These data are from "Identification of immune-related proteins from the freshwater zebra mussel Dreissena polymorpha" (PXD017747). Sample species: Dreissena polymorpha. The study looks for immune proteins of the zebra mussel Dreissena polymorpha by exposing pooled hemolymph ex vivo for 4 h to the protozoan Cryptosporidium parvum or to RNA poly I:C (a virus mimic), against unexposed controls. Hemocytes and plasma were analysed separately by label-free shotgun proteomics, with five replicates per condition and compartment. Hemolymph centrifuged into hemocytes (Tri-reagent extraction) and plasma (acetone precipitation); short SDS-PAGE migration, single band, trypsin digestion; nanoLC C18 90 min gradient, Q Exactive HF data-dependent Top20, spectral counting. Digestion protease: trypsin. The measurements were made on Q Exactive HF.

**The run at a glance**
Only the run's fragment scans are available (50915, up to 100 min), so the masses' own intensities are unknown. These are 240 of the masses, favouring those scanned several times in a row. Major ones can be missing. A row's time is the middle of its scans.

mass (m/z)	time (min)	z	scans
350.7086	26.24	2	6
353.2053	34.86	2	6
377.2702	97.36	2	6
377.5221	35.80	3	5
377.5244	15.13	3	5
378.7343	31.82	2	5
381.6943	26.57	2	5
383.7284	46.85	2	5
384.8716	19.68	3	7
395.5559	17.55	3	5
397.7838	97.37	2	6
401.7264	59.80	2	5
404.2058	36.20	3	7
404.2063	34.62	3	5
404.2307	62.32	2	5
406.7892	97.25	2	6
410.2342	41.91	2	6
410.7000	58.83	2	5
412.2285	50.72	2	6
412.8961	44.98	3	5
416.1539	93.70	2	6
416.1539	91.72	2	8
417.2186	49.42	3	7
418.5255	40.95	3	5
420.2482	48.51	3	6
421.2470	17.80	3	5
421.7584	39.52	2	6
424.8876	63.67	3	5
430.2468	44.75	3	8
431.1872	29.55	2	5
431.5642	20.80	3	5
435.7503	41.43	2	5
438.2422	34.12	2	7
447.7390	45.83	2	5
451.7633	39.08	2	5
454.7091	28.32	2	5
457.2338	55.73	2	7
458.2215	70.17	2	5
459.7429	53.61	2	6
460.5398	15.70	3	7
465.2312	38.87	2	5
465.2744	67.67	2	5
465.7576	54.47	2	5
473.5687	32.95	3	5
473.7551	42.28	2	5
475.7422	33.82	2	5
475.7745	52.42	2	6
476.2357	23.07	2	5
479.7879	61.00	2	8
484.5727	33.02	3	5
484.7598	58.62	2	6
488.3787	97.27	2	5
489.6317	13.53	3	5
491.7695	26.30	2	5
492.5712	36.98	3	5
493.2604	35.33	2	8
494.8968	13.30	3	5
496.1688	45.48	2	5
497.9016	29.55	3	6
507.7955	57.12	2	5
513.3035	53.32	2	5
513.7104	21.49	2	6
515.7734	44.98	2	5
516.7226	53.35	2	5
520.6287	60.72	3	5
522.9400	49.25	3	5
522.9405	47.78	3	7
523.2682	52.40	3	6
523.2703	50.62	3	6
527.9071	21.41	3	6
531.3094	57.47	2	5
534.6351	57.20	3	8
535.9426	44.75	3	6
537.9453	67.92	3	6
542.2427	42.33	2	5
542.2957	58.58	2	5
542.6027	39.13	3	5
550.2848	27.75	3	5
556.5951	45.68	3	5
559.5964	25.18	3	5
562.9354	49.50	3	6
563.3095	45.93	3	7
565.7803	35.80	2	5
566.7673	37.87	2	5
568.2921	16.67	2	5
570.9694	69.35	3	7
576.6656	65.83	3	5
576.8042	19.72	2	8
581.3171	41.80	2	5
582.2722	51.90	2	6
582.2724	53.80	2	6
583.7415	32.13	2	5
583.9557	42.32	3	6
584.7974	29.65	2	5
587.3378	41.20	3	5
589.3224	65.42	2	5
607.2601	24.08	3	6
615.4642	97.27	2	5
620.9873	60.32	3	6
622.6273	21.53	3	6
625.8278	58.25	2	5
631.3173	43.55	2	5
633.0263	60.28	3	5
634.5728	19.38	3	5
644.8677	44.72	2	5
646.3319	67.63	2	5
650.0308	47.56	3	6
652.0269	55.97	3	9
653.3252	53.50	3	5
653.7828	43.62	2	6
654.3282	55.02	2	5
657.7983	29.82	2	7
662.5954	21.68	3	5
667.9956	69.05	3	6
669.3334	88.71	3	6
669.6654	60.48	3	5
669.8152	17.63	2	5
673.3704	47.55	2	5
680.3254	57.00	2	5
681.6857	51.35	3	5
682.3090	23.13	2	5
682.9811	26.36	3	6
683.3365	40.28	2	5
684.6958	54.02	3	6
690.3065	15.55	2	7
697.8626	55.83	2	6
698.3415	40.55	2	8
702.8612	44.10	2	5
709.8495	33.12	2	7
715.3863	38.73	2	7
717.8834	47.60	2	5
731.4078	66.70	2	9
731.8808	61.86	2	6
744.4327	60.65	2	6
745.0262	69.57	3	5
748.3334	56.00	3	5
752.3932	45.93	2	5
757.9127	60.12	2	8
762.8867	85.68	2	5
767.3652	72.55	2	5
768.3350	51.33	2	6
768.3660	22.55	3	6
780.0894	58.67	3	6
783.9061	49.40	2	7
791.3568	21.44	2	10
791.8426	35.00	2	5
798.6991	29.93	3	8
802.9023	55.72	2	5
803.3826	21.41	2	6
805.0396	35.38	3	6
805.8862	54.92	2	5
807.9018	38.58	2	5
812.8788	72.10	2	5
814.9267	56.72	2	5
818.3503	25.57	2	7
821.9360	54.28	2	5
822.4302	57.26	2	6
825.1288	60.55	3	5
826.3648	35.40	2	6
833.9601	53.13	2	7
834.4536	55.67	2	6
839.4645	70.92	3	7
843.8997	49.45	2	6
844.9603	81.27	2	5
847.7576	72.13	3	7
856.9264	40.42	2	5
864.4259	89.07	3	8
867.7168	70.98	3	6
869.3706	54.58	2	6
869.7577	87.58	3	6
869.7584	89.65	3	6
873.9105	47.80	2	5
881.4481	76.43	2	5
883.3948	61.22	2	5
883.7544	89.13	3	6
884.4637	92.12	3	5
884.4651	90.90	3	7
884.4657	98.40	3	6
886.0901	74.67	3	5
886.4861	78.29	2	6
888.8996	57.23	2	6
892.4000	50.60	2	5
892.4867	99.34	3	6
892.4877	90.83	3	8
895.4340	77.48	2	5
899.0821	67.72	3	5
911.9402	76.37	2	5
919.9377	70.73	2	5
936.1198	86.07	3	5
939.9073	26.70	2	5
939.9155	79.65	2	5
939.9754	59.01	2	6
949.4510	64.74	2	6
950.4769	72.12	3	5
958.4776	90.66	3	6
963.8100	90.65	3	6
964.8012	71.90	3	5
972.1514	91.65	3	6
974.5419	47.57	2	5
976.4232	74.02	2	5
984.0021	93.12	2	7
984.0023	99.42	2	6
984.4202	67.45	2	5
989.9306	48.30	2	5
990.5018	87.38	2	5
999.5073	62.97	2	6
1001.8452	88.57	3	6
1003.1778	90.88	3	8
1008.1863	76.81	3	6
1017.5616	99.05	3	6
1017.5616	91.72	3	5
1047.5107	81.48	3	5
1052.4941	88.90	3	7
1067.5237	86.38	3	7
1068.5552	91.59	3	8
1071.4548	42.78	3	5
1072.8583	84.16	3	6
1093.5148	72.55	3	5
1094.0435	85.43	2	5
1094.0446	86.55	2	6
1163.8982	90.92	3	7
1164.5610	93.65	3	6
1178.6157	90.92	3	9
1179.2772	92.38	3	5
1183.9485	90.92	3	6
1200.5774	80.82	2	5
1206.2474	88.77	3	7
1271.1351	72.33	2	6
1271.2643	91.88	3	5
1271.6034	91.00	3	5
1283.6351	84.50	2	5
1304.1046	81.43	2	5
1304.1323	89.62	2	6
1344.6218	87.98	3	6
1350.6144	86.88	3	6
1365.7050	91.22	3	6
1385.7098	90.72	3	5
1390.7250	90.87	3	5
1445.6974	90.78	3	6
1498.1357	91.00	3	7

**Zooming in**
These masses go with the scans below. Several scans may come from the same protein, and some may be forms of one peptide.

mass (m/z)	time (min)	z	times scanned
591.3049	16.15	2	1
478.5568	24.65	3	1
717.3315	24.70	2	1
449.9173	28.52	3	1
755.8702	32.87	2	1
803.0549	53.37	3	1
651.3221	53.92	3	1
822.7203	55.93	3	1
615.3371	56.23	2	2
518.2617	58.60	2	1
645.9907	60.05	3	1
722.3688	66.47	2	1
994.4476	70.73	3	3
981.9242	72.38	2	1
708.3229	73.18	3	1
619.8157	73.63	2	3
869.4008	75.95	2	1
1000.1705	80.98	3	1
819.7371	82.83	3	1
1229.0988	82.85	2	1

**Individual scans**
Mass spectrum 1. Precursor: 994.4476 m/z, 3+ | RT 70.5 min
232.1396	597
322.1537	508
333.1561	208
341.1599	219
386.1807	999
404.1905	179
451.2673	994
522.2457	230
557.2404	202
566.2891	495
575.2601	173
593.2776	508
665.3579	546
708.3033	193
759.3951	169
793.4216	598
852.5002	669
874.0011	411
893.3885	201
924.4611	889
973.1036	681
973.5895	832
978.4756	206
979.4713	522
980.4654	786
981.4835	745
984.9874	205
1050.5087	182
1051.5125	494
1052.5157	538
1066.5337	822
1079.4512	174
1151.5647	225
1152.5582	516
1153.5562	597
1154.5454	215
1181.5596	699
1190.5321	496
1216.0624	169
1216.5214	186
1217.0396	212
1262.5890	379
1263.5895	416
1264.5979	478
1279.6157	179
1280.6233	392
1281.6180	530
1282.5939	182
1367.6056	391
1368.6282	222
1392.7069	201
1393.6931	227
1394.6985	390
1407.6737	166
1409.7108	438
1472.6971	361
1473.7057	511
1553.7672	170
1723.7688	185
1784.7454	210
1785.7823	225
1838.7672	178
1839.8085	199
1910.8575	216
What each peak is: 386.1807 b3; 451.2673 y3; 522.2457 internal PTWH; 566.2891 y4; 575.2601 internal QWYP; 593.2776 internal PTWHA; 665.3579 y5; 793.4216 y6; 924.4611 y7; 978.4756 y8-NH3; 979.4713 y8-NH3 isotope; 1066.5337 y9; 1181.5596 y10; 1216.0624 y21^2; 1367.6056 y12; 1723.7688 y15; 1838.7672 y16
Shortlist:
1. AQWYPTWHADQNNGEDAAMQVDYIR as its M+2 isotope: 65%
2. AQWYPTWHADQNN[Deamidated]GEDAAMQVDYIR as its M+1 isotope: 30%

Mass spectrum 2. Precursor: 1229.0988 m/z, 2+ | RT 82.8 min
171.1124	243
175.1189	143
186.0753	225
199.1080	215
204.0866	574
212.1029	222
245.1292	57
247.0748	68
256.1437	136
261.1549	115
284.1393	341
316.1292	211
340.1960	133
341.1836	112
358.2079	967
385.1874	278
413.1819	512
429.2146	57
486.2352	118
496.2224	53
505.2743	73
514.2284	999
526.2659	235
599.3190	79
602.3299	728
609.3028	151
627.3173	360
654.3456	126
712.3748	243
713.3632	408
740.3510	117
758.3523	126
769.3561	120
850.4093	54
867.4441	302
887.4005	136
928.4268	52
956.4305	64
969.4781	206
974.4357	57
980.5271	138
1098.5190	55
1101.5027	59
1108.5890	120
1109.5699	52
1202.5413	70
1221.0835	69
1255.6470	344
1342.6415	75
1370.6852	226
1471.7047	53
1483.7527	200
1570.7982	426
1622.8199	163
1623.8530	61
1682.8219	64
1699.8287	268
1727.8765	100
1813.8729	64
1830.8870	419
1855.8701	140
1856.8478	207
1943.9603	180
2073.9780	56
What each peak is: 171.1124 a2; 199.1080 b2; 212.1029 internal PN; 245.1292 internal IM; 256.1437 internal PW-CO; 261.1549 y2; 284.1393 internal PW; 316.1292 internal WE; 340.1960 y3-H2O; 341.1836 y3-NH3; 358.2079 y3; 385.1874 b3; 413.1819 internal PWE; 429.2146 internal WEI; 486.2352 a4; 496.2224 b4-H2O; 505.2743 y4; 514.2284 b4; 526.2659 internal PWEI; 599.3190 a5; 602.3299 y5; 609.3028 b5-H2O; 627.3173 b5; 713.3632 y6-NH3; 740.3510 b6-H2O; 758.3523 b6; 850.4093 y14^2; 867.4441 y7; 887.4005 b7; 928.4268 b15^2; 956.4305 b8-H2O; 974.4357 b8; 980.5271 y8; 1108.5890 y9; 1202.5413 b10; 1255.6470 y10; 1370.6852 y11; 1483.7527 y12; 1570.7982 y13; 1682.8219 y14-NH3; 1699.8287 y14; 1813.8729 y15-NH3; 1830.8870 y15; 1855.8701 b15; 1943.9603 y16
Shortlist:
1. TPWEIMESLDFQLHQPFPNK: 99%

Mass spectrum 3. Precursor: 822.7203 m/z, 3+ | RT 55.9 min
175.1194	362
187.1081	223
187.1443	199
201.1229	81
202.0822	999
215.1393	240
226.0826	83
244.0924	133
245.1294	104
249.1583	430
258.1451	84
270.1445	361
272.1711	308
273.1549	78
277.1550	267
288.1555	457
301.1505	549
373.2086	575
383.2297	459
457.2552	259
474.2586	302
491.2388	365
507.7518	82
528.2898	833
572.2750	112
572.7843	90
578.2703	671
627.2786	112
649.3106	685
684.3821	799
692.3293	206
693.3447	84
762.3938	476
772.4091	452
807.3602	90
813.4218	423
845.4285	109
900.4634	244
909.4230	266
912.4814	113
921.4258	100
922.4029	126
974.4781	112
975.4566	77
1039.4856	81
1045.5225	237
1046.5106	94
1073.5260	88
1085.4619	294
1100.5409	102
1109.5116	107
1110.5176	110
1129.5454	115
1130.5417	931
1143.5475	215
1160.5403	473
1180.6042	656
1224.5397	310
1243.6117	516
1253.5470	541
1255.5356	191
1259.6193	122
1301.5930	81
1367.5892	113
What each peak is: 175.1194 y1; 457.2552 b3; 491.2388 y4; 507.7518 b8^2; 528.2898 b4; 572.2750 b9^2; 578.2703 y5; 649.3106 y6; 762.3938 y7; 772.4091 b6; 845.4285 y8-CH4SO; 900.4634 b7; 909.4230 y8; 921.4258 y16^2; 974.4781 y9-CH4SO; 1109.5116 y10; 1110.5176 y10 isotope; 1143.5475 b9; 1160.5403 y11-CH4SO; 1224.5397 y11
Shortlist:
1. RK[Carbamyl]EAPFQNEVDAEM[Oxidation]LASGC[Carbamidomethyl]VR: 85%
2. none of these: 15%

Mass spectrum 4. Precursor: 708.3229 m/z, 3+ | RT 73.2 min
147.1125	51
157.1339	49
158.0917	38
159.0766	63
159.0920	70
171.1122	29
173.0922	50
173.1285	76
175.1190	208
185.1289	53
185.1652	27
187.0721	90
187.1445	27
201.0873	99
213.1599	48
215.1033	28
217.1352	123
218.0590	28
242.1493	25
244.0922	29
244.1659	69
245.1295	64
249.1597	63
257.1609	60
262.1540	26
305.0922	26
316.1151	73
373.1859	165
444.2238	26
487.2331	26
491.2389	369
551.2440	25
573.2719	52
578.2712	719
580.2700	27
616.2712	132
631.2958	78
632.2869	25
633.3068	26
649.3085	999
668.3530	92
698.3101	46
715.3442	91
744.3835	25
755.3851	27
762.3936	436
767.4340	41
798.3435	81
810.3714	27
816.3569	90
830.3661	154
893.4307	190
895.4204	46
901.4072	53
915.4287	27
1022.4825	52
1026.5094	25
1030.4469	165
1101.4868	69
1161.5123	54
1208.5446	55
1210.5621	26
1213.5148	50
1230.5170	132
Compared with scan 3, this peptide measures about 343.19 Da lighter. The peaks in common include scan 3's y1, y4, y5, y6 and y7.
What each peak is: 157.1339 internal LA-CO; 158.0917 y1-NH3; 159.0766 internal AS; 173.0922 a2; 175.1190 y1; 185.1289 internal LA; 187.0721 internal DA; 201.0873 b2; 215.1033 internal VD; 217.1352 internal PF-CO; 218.0590 internal GC[Carbamidomethyl]; 244.0922 internal NE; 245.1295 internal PF; 257.1609 y2-NH3; 305.0922 internal SGC[Carbamidomethyl]; 316.1151 internal DAE; 373.1859 y7-NH3^2; 444.2238 internal APFQ; 487.2331 internal PFQN; 491.2389 y4; 573.2719 b5; 578.2712 y5; 616.2712 internal PFQNE; 631.2958 y6-H2O; 632.2869 y6-NH3; 649.3085 y6; 715.3442 internal PFQNEV; 744.3835 y7-H2O; 762.3936 y7; 798.3435 b7-H2O; 816.3569 b7; 893.4307 y8; 915.4287 b8; 1022.4825 y9; 1030.4469 b9; 1101.4868 b10; 1208.5446 y11; 1213.5148 b11-NH3; 1230.5170 b11
Shortlist:
1. EAPFQNEVDAEMLASGC[Carbamidomethyl]VR: 99%

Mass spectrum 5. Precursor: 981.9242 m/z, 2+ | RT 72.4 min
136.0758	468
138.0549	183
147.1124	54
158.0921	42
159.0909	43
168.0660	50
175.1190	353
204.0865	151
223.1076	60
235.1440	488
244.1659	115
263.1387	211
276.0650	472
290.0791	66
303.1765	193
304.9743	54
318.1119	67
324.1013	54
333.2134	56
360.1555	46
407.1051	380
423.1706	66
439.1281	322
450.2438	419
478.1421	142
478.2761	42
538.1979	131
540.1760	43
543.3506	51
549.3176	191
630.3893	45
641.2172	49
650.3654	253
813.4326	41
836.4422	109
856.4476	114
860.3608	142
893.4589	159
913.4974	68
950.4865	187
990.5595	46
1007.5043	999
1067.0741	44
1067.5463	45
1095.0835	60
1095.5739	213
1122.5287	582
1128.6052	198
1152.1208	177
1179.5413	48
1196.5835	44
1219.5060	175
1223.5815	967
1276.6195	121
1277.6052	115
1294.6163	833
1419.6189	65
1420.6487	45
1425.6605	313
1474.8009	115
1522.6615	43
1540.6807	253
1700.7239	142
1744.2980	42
What each peak is: 136.0758 immonium Y; 158.0921 y1-NH3; 159.0909 immonium W; 175.1190 y1; 235.1440 a2; 263.1387 b2; 276.0650 internal C[Carbamidomethyl]D; 303.1765 y2; 318.1119 internal DMA; 324.1013 internal YC[Carbamidomethyl]; 407.1051 internal C[Carbamidomethyl]DM; 423.1706 b3; 439.1281 internal YC[Carbamidomethyl]D; 450.2438 y3; 478.1421 internal C[Carbamidomethyl]DMA; 538.1979 b4; 549.3176 y4; 650.3654 y5; 836.4422 y6; 893.4589 y7; 950.4865 y8; 1007.5043 y9; 1122.5287 y10; 1223.5815 y11; 1276.6195 y12-H2O; 1277.6052 y12-NH3; 1294.6163 y12; 1425.6605 y13; 1522.6615 y14-H2O; 1540.6807 y14; 1700.7239 y15
Shortlist:
1. VYC[Carbamidomethyl]DMATDGGGWTVFQR: 99%

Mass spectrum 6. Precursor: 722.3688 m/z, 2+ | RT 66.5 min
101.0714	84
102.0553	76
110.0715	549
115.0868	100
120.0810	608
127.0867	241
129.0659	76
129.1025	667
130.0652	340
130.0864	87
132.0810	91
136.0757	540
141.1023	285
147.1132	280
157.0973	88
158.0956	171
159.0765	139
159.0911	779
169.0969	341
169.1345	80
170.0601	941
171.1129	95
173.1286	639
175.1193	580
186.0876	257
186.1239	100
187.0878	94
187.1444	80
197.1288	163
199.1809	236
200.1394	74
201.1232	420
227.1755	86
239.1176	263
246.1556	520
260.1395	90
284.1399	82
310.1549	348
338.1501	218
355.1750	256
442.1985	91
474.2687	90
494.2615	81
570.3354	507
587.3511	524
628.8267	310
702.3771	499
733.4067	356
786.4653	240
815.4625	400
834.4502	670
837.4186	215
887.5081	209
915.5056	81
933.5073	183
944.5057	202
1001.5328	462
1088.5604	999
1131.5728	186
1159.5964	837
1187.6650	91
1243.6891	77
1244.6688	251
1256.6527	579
What each peak is: 102.0553 immonium E; 159.0911 immonium W; 175.1193 y1; 246.1556 y2; 284.1399 b2; 355.1750 b3; 474.2687 y4; 587.3511 y5; 628.8267 y12^2; 702.3771 y6; 815.4625 y7; 944.5057 y8; 1001.5328 y9; 1088.5604 y10; 1159.5964 y11; 1256.6527 y12
Shortlist:
1. WPASGEIDIVEAR as its M+1 isotope: 99%

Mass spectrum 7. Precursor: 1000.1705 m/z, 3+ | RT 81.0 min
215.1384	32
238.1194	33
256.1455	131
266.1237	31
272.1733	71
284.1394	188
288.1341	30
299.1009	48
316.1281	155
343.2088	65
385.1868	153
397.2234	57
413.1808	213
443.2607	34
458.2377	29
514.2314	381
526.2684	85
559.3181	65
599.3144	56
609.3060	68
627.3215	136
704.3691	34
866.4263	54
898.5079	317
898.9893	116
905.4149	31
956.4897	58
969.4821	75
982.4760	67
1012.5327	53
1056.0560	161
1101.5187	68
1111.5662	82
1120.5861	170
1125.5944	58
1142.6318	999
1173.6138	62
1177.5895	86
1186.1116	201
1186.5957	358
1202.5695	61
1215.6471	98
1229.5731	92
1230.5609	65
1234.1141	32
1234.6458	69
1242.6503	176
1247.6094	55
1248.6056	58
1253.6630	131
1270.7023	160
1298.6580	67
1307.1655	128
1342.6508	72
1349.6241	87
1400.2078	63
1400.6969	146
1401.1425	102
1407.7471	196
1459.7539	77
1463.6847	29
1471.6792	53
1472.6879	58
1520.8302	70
What each peak is: 256.1455 internal PW-CO; 266.1237 internal HQ; 284.1394 internal PW; 288.1341 internal WE-CO; 316.1281 internal WE; 385.1868 b3; 413.1808 internal PWE; 514.2314 b4; 526.2684 internal PWEI; 559.3181 y5; 609.3060 b5-H2O; 627.3215 b5; 704.3691 y12^2; 898.5079 y8; 1012.5327 y17^2; 1056.0560 y18^2; 1111.5662 y19-H2O^2; 1120.5861 y19^2; 1125.5944 y10-NH3; 1142.6318 y10; 1177.5895 y20-NH3^2; 1186.1116 y20^2; 1234.1141 y21-NH3^2; 1242.6503 y21^2; 1248.6056 b21^2; 1253.6630 y11-NH3; 1270.7023 y11; 1298.6580 y22-NH3^2; 1307.1655 y22^2; 1349.6241 b11; 1400.2078 y23^2; 1407.7471 y12; 1520.8302 y13
Shortlist:
1. TPWEIMESLDFQLHQPFPNKGVLDR as its M+1 isotope: 99%

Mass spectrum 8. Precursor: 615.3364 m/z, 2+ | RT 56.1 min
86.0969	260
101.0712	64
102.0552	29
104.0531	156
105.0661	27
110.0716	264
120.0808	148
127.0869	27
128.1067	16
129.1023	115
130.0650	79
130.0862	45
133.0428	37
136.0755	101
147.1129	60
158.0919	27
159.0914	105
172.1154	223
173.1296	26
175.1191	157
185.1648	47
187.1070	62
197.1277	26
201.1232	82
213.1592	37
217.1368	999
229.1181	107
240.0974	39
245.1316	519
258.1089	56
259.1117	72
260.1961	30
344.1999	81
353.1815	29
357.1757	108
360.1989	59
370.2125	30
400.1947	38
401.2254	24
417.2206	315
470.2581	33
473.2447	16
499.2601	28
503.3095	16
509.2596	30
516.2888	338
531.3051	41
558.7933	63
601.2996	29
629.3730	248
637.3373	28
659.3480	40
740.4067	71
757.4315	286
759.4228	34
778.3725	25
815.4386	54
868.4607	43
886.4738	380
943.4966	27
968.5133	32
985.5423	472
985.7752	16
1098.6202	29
What each peak is: 86.0969 immonium L/I; 101.0712 immonium Q; 102.0552 immonium E; 104.0531 immonium M; 158.0919 y1-NH3; 175.1191 y1; 185.1648 internal IV-CO; 201.1232 internal VE-CO; 213.1592 internal IV; 217.1368 a2; 229.1181 internal VE; 240.0974 internal EQ-H2O; 245.1316 b2; 258.1089 internal EQ; 344.1999 b3; 357.1757 internal VEQ; 360.1989 y3; 400.1947 y4-NH3; 417.2206 y4; 470.2581 internal IVEQ; 473.2447 b4; 499.2601 y5-NH3; 516.2888 y5; 601.2996 b5; 629.3730 y6; 740.4067 y7-NH3; 757.4315 y7; 868.4607 y8-H2O; 886.4738 y8; 968.5133 y9-NH3; 985.5423 y9; 1098.6202 y10
Shortlist:
1. MIVEQIVGGQR: 99%

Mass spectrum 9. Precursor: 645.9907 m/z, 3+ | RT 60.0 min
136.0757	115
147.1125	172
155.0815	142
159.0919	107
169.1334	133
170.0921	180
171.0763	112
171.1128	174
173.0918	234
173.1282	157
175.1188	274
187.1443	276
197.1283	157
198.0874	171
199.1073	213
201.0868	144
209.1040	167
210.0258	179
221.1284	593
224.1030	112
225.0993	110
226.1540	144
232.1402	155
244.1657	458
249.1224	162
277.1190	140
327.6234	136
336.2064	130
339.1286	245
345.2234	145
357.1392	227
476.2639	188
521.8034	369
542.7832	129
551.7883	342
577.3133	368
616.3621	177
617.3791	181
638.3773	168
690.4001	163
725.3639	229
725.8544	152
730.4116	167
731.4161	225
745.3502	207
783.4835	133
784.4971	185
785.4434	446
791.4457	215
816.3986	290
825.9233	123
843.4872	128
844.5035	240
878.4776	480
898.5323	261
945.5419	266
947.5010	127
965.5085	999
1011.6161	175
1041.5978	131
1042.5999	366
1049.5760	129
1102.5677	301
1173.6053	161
What each peak is: 175.1188 y1; 198.0874 b2-H2O; 232.1402 y2; 345.2234 y3; 357.1392 b4-NH3; 476.2639 y4; 542.7832 y10-H2O^2; 551.7883 y10^2; 577.3133 y5; 690.4001 y6; 725.3639 y13^2; 745.3502 b7-H2O; 791.4457 y7; 878.4776 y8; 947.5010 y9-H2O; 965.5085 y9; 1102.5677 y10; 1173.6053 y11
Shortlist:
1. QSASLFEAHSSTLTMIGR: 99%

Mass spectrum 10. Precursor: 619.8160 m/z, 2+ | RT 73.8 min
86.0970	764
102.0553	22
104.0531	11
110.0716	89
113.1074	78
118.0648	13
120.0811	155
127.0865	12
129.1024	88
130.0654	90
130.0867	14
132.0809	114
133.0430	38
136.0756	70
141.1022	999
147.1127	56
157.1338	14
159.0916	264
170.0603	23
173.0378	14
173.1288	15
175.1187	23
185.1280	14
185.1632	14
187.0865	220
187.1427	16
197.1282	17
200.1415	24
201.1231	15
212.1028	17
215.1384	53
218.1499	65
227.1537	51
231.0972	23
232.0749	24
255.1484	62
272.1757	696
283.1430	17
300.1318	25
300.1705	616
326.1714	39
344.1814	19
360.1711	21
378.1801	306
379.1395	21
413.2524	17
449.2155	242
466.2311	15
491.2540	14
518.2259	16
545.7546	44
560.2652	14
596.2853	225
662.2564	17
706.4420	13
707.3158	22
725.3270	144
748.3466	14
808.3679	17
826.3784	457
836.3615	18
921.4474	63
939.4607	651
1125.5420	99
What each peak is: 86.0970 immonium L/I; 102.0553 immonium E; 120.0811 immonium F; 129.1024 y1-H2O; 130.0867 y1-NH3; 133.0430 immonium C(cam); 147.1127 y1; 159.0916 immonium W; 187.1427 internal LT-CO; 197.1282 internal LT-H2O; 201.1231 y2-NH3; 215.1384 internal LT; 218.1499 y2; 231.0972 internal TE; 232.0749 internal AC[Carbamidomethyl]; 272.1757 a2; 300.1705 b2; 326.1714 internal LTE-H2O; 344.1814 internal LTE; 360.1711 y3-H2O; 378.1801 y3; 413.2524 b3; 449.2155 y4; 596.2853 y5; 707.3158 y6-H2O; 725.3270 y6; 808.3679 y7-H2O; 826.3784 y7; 921.4474 y8-H2O; 939.4607 y8; 1125.5420 y9
Shortlist:
1. IWLTEFAC[Carbamidomethyl]AK: 99%

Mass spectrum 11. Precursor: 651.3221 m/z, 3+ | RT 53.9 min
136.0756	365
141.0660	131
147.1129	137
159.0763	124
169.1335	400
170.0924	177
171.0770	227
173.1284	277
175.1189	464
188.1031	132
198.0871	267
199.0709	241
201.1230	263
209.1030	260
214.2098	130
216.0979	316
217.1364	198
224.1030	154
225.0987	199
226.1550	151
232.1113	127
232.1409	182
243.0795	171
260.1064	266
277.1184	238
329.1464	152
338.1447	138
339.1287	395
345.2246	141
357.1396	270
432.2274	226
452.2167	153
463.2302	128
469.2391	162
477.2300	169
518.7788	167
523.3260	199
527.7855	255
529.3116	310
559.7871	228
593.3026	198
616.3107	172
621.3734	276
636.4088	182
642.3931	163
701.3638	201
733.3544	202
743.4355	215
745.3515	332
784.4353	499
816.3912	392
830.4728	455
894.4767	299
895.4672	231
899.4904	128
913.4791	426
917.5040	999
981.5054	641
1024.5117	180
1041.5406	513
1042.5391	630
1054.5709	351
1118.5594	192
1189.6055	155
Relative to scan 9, the neutral mass is about 15.99 Da heavier. The peaks in common include scan 9's y1, y2 and y3. Shifted by that mass, divided by the ion's charge: that scan's y5 to 593.3026, y8 to 894.4767, y9 to 981.5054, y10 to 1118.5594, y10^2 to 559.7871.
What each peak is: 175.1189 y1; 188.1031 a2; 198.0871 b2-H2O; 199.0709 b2-NH3; 216.0979 b2; 232.1409 y2; 338.1447 internal EAH; 345.2246 y3; 357.1396 b4-NH3; 469.2391 b5-H2O; 477.2300 b9-H2O^2; 527.7855 y10-CH4SO^2; 529.3116 y5-CH4SO; 559.7871 y10^2; 593.3026 y5; 616.3107 b6-H2O; 642.3931 y6-CH4SO; 701.3638 y13-CH4SO^2; 733.3544 y13^2; 745.3515 b7-H2O; 816.3912 b8-H2O; 830.4728 y8-CH4SO; 894.4767 y8; 917.5040 y9-CH4SO; 981.5054 y9; 1054.5709 y10-CH4SO; 1118.5594 y10; 1189.6055 y11
Shortlist:
1. QSASLFEAHSSTLTM[Oxidation]IGR: 99%
Looks chimeric with: VC[Carbamidomethyl]QEYGLLYR/2 at m/z 650.82, with 260.1064 b2; 621.3734 y5; 784.4353 y6; 913.4791 y7; 1041.5406 y8

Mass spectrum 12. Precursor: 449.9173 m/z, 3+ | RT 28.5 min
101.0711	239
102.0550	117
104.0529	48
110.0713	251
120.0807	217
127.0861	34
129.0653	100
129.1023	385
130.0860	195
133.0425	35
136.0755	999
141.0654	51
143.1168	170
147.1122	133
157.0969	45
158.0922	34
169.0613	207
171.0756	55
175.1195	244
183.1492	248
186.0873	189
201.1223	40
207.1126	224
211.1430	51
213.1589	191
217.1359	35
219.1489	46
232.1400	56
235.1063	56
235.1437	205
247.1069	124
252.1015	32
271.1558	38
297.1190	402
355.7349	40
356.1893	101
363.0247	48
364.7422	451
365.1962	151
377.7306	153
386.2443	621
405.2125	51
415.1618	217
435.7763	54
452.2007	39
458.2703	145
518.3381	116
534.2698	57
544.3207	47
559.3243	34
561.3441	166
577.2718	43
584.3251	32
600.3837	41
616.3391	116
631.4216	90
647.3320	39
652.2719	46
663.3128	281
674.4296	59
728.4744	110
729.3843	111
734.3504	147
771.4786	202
What each peak is: 101.0711 immonium Q; 102.0550 a1; 129.1023 y1-H2O; 130.0860 y1-NH3; 136.0755 immonium Y; 147.1122 y1; 169.0613 b2-H2O; 297.1190 b3-H2O; 377.7306 y6-NH3^2; 386.2443 y6^2; 435.7763 y7^2; 544.3207 y4-NH3; 561.3441 y4; 674.4296 y5; 771.4786 y6
Shortlist:
1. EGQYVPLSK[Carbamyl]RK: 85%
2. none of these: 15%

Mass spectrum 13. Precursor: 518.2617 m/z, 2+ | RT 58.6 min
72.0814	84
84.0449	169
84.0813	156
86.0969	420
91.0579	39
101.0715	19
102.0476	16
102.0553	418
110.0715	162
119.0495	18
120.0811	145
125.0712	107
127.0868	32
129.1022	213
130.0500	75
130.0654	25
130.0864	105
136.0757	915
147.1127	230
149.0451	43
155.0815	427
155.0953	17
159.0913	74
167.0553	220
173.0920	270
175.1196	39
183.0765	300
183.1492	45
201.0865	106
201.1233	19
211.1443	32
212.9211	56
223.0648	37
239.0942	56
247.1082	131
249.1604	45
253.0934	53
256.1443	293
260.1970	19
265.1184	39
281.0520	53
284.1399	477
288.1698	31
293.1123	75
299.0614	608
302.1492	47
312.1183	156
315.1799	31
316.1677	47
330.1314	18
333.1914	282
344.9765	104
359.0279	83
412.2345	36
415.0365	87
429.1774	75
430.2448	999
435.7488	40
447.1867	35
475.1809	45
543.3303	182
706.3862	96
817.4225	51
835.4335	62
What each peak is: 84.0449 immonium E-H2O; 84.0813 immonium K-NH3; 86.0969 immonium L/I; 102.0553 a1; 129.1022 y1-H2O; 130.0864 y1-NH3; 136.0757 immonium Y; 147.1127 y1; 159.0913 immonium W; 173.0920 a2; 183.0765 b2-H2O; 183.1492 internal LP-CO; 201.0865 b2; 211.1443 internal LP; 256.1443 internal PW-CO; 265.1184 internal EY-CO; 284.1399 internal PW; 293.1123 internal EY; 312.1183 b3-H2O; 315.1799 y2-H2O; 316.1677 y2-NH3; 330.1314 b3; 333.1914 y2; 412.2345 y3-H2O; 430.2448 y3; 475.1809 b4-H2O; 543.3303 y4; 706.3862 y5; 817.4225 y6-H2O; 835.4335 y6
Shortlist:
1. EAEYLPWK: 99%

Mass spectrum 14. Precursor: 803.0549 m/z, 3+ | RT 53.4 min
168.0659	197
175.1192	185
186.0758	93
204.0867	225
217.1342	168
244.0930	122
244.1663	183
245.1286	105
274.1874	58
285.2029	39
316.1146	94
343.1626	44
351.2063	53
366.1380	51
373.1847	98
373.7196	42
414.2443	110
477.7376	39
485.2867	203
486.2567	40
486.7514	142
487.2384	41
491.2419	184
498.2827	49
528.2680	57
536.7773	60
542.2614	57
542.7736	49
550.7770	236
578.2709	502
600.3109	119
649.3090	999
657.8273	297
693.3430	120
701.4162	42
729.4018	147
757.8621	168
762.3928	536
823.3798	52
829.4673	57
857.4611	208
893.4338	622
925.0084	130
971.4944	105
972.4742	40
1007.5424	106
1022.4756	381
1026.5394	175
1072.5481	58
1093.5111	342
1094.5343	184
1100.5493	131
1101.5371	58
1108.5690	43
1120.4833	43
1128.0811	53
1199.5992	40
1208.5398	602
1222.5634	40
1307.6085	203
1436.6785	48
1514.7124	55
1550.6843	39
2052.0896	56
Relative to scan 4, this peptide measures about 284.20 Da heavier. Recurring here: scan 4's y1, y4, y5, y6, y7, y8, y9 and y11. Moved by the same mass: scan 4's b2 to 485.2867 (b4 here), b5 to 857.4611 (b7 here), b7 to 1100.5493 (b9 here), b11 to 1514.7124 (b13 here).
What each peak is: 175.1192 y1; 217.1342 internal PF-CO; 244.0930 internal NE; 245.1286 internal PF; 274.1874 y2; 285.2029 b2; 316.1146 internal DAE; 343.1626 internal NEV; 373.1847 y7-NH3^2; 414.2443 b3; 477.7376 b8-NH3^2; 485.2867 b4; 486.2567 b8^2; 491.2419 y4; 542.2614 b9-NH3^2; 550.7770 b9^2; 578.2709 y5; 600.3109 b10^2; 649.3090 y6; 657.8273 b11^2; 693.3430 b12^2; 729.4018 b6; 757.8621 b13^2; 762.3928 y7; 823.3798 b14^2; 829.4673 a7; 857.4611 b7; 893.4338 y8; 971.4944 b8; 1022.4756 y9; 1072.5481 a9; 1093.5111 y10; 1100.5493 b9; 1208.5398 y11; 1307.6085 y12; 1514.7124 b13; 1550.6843 y14
Shortlist:
1. RKEAPFQNEVDAEMLASGC[Carbamidomethyl]VR: 99%

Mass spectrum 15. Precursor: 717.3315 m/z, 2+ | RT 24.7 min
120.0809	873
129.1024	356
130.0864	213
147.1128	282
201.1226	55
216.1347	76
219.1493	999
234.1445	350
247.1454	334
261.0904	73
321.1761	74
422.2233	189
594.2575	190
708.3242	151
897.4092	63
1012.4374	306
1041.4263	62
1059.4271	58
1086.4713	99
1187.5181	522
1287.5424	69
What each peak is: 120.0809 immonium F; 129.1024 y1-H2O; 130.0864 y1-NH3; 147.1128 y1; 201.1226 internal VT; 216.1347 y2-H2O; 219.1493 a2; 234.1445 y2; 247.1454 b2; 321.1761 y3; 422.2233 y4; 594.2575 y10^2; 708.3242 parent-H2O^2; 897.4092 b7; 1012.4374 b8; 1086.4713 y9; 1187.5181 y10; 1287.5424 b11
Shortlist:
1. FVTYDRDDTSSK: 99%

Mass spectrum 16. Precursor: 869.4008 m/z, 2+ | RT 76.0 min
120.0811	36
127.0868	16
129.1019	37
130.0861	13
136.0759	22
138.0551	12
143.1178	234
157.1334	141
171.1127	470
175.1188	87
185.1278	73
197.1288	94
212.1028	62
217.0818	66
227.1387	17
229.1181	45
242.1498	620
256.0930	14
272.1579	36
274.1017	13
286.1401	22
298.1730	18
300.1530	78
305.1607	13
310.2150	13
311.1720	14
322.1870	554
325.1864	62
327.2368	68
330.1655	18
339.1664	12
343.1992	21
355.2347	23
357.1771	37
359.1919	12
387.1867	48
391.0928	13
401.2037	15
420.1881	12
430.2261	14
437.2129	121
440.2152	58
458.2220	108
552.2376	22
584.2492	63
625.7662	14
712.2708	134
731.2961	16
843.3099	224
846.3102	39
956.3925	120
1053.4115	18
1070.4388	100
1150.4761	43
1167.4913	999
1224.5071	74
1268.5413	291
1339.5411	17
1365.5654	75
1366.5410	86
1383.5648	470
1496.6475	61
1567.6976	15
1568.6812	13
What each peak is: 120.0811 immonium F; 143.1178 a2; 157.1334 internal LA-CO; 171.1127 b2; 175.1188 y1; 185.1278 internal LA; 212.1028 internal PN; 217.0818 internal DT; 229.1181 internal ID; 242.1498 b3; 300.1530 internal AID; 305.1607 y2-NH3; 322.1870 y2; 325.1864 internal PNL; 327.2368 a4; 330.1655 internal IDT; 355.2347 b4; 391.0928 internal C[Carbamidomethyl]DD; 401.2037 internal AIDT; 420.1881 y3-NH3; 437.2129 y3; 552.2376 y4; 584.2492 y9^2; 625.7662 y10-H2O^2; 712.2708 y5; 843.3099 y6; 956.3925 y7; 1053.4115 y8-NH3; 1070.4388 y8; 1167.4913 y9; 1268.5413 y10; 1365.5654 y11-H2O; 1366.5410 y11-NH3; 1383.5648 y11; 1496.6475 y12; 1567.6976 y13
Shortlist:
1. GLAIDTPNLMC[Carbamidomethyl]DDFR: 99%

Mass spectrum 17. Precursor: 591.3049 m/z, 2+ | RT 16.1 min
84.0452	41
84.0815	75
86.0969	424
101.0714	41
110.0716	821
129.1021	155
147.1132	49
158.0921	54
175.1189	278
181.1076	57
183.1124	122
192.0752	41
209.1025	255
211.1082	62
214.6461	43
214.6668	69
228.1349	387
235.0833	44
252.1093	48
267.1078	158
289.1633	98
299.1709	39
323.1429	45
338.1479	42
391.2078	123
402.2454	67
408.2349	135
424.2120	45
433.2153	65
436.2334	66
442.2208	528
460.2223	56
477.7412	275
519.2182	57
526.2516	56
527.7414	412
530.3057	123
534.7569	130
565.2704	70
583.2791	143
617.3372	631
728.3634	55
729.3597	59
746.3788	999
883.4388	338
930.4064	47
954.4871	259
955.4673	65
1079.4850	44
What each peak is: 84.0452 immonium E-H2O; 86.0969 immonium L/I; 101.0714 immonium Q; 110.0716 immonium H; 158.0921 y1-NH3; 175.1189 y1; 181.1076 internal AH-CO; 209.1025 internal AH; 211.1082 b2-NH3; 228.1349 b2; 267.1078 internal HE; 289.1633 y2; 299.1709 b3; 338.1479 internal AHE; 402.2454 y3; 408.2349 a4; 433.2153 y7-H2O^2; 436.2334 b4; 442.2208 y7^2; 477.7412 y8^2; 526.2516 y9-NH3^2; 530.3057 y4; 534.7569 y9^2; 565.2704 b5; 617.3372 y5; 728.3634 y6-H2O; 729.3597 y6-NH3; 746.3788 y6; 883.4388 y7; 954.4871 y8
Shortlist:
1. LNAHESQLNR: 99%

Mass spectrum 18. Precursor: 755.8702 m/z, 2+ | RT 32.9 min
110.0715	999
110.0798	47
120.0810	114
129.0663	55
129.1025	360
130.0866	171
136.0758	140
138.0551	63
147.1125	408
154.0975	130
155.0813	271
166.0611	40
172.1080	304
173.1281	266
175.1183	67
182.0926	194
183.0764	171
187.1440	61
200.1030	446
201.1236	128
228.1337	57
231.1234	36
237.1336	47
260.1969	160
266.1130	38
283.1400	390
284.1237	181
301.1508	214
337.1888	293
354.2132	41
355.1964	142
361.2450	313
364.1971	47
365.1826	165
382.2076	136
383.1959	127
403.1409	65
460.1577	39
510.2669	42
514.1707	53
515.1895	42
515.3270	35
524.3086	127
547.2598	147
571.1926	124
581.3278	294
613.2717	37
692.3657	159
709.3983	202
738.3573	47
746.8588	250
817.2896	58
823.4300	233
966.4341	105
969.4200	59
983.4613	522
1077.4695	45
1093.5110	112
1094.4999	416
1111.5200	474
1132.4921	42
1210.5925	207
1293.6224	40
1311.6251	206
What each peak is: 129.1025 y1-H2O; 130.0866 y1-NH3; 136.0758 immonium Y; 147.1125 y1; 172.1080 a2; 173.1281 internal TV-CO; 182.0926 b2-H2O; 183.0764 b2-NH3; 200.1030 b2; 201.1236 internal TV; 228.1337 internal VQ; 260.1969 y2; 283.1400 b3-H2O; 284.1237 b3-NH3; 301.1508 b3; 355.1964 y6^2; 361.2450 y3; 382.2076 b4-H2O; 383.1959 b4-NH3; 403.1409 internal QC[Carbamidomethyl]N; 460.1577 internal C[Carbamidomethyl]NQG; 510.2669 b5-H2O; 524.3086 y4; 547.2598 y9-H2O^2; 581.3278 y5; 692.3657 y6-NH3; 746.8588 parent-H2O^2; 823.4300 y7; 966.4341 y8-NH3; 969.4200 b9-H2O; 983.4613 y8; 1093.5110 y9-H2O; 1094.4999 y9-NH3; 1111.5200 y9; 1132.4921 b10-H2O; 1210.5925 y10; 1293.6224 y11-H2O; 1311.6251 y11
Shortlist:
1. QATVQC[Carbamidomethyl]NQGYTLK: 99%

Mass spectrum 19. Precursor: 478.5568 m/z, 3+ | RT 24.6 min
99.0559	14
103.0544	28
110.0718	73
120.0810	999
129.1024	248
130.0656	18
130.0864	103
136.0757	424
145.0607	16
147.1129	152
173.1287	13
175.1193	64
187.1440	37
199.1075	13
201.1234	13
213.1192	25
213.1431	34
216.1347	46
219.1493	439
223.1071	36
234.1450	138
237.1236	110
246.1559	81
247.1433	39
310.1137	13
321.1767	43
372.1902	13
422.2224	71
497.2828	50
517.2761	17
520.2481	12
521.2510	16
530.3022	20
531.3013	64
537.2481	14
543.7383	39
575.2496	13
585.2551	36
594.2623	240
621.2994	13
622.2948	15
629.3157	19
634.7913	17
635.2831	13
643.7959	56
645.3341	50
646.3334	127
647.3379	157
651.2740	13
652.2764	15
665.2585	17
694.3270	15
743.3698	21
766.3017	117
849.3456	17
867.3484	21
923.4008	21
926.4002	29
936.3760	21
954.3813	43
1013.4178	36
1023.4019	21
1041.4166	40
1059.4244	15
Same neutral mass as scan 15, in a different charge state and at about the same time. Recurring here: scan 15's b2, y1, y2, y3, y4 and y10^2.
What each peak is: 120.0810 immonium F; 129.1024 y1-H2O; 130.0864 y1-NH3; 136.0757 immonium Y; 147.1129 y1; 173.1287 internal VT-CO; 201.1234 internal VT; 216.1347 y2-H2O; 219.1493 a2; 234.1450 y2; 247.1433 b2; 321.1767 y3; 422.2224 y4; 537.2481 y5; 543.7383 y9^2; 585.2551 y10-H2O^2; 594.2623 y10^2; 634.7913 y11-H2O^2; 643.7959 y11^2; 652.2764 y6; 923.4008 y8
Shortlist:
1. FVTYDRDDTSSK: 99%

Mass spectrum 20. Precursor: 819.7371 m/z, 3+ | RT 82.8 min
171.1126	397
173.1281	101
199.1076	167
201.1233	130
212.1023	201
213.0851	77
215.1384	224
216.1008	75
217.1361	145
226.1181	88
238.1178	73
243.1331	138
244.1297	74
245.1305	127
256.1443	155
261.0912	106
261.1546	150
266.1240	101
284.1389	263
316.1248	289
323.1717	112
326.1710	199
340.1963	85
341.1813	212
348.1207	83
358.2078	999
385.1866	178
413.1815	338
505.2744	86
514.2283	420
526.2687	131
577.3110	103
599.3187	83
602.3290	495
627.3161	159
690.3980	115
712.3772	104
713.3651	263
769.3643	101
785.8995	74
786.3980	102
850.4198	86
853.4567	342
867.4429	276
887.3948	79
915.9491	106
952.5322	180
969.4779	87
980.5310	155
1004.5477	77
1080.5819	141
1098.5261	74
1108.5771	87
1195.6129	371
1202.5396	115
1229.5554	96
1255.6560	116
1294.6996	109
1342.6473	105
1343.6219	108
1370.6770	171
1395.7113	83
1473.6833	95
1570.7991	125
Same neutral mass as scan 2, at another charge and at about the same time. Shared peaks include that scan's y5, y7, y8, y9, y10, y11, y13 and y14^2.
What each peak is: 171.1126 a2; 173.1281 internal SL-CO; 199.1076 b2; 201.1233 internal SL; 212.1023 internal PN; 215.1384 internal EI-CO; 217.1361 internal IM-CO; 226.1181 internal QP; 243.1331 internal EI; 244.1297 y2-NH3; 245.1305 internal IM; 256.1443 internal PW-CO; 261.0912 internal ME; 261.1546 y2; 266.1240 internal HQ; 284.1389 internal PW; 340.1963 y3-H2O; 341.1813 y3-NH3; 348.1207 internal MES; 358.2078 y3; 385.1866 b3; 413.1815 internal PWE; 505.2744 y4; 514.2283 b4; 526.2687 internal PWEI; 599.3187 a5; 602.3290 y5; 627.3161 b5; 713.3651 y6-NH3; 785.8995 y13^2; 786.3980 y13^2 isotope; 850.4198 y14^2; 867.4429 y7; 887.3948 b7; 915.9491 y15^2; 980.5310 y8; 1108.5771 y9; 1202.5396 b10; 1255.6560 y10; 1370.6770 y11; 1570.7991 y13
Shortlist:
1. TPWEIMESLDFQLHQPFPNK: 99%

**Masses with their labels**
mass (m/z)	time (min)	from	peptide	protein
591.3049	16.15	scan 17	LNAHESQLNR	Fibrinogen C-terminal domain-containing protein (A0A9D4DLQ6)
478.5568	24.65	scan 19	FVTYDRDDTSSK	Fibrinogen C-terminal domain-containing protein (A0A9D4DLQ6)
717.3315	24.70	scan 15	FVTYDRDDTSSK	Fibrinogen C-terminal domain-containing protein (A0A9D4DLQ6)
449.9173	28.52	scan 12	EGQYVPLSK[Carbamyl]RK	Aminopeptidase (A0A9D3Y1E4)
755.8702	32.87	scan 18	QATVQC[Carbamidomethyl]NQGYTLK	Fibrinogen C-terminal domain-containing protein (A0A9D4DLQ6)
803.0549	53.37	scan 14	RKEAPFQNEVDAEMLASGC[Carbamidomethyl]VR	Aminopeptidase (A0A9D3Y1E4)
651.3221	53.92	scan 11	QSASLFEAHSSTLTM[Oxidation]IGR	Asl1-like glycosyl hydrolase catalytic domain-containing protein (A0A9D4DA12)
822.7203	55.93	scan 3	RK[Carbamyl]EAPFQNEVDAEM[Oxidation]LASGC[Carbamidomethyl]VR	Aminopeptidase (A0A9D3Y1E4)
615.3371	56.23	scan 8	MIVEQIVGGQR	Fibrinogen C-terminal domain-containing protein (A0A9D4DLQ6)
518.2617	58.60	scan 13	EAEYLPWK	Aminopeptidase (A0A9D3Y1E4)
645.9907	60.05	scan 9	QSASLFEAHSSTLTMIGR	Asl1-like glycosyl hydrolase catalytic domain-containing protein (A0A9D4DA12)
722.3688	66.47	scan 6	WPASGEIDIVEAR as its M+1 isotope	Uncharacterized protein (A0A9D4MVT4)
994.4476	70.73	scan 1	AQWYPTWHADQNNGEDAAMQVDYIR as its M+2 isotope (uncertain)	Uncharacterized protein (A0A9D4MVT4)
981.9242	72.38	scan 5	VYC[Carbamidomethyl]DMATDGGGWTVFQR	Fibrinogen C-terminal domain-containing protein (A0A9D4DLQ6)
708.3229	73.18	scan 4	EAPFQNEVDAEMLASGC[Carbamidomethyl]VR	Aminopeptidase (A0A9D3Y1E4)
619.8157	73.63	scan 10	IWLTEFAC[Carbamidomethyl]AK	Asl1-like glycosyl hydrolase catalytic domain-containing protein (A0A9D4DA12)
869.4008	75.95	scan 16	GLAIDTPNLMC[Carbamidomethyl]DDFR	Asl1-like glycosyl hydrolase catalytic domain-containing protein (A0A9D4DA12)
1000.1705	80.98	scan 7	TPWEIMESLDFQLHQPFPNKGVLDR as its M+1 isotope	Aminopeptidase (A0A9D3Y1E4)
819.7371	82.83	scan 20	TPWEIMESLDFQLHQPFPNK	Aminopeptidase (A0A9D3Y1E4)
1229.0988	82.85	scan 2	TPWEIMESLDFQLHQPFPNK	Aminopeptidase (A0A9D3Y1E4)

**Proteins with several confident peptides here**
- Scans 1 and 6: 2 peptides of Uncharacterized protein (DPMN_006628, A0A9D4MVT4). These scans cover residues 366-378 and 529-553 of its 559 residues.
- Scans 2, 3, 4, 7, 12, 13, 14 and 20: 6 peptides of Aminopeptidase (DPMN_193970, A0A9D3Y1E4). These scans cover residues 731-738 and 836-890 of its 987 residues.
- Scans 5, 8, 15, 17, 18 and 19: 5 peptides of Fibrinogen C-terminal domain-containing protein (DPMN_186126, A0A9D4DLQ6). These scans cover residues 58-68, 95-104, 413-425, 475-491 and 587-598 of its 658 residues.
- Scans 9, 10, 11 and 16: 3 peptides of Asl1-like glycosyl hydrolase catalytic domain-containing protein (DPMN_048443, A0A9D4DA12). These scans cover residues 23-37, 181-190 and 235-252 of its 257 residues.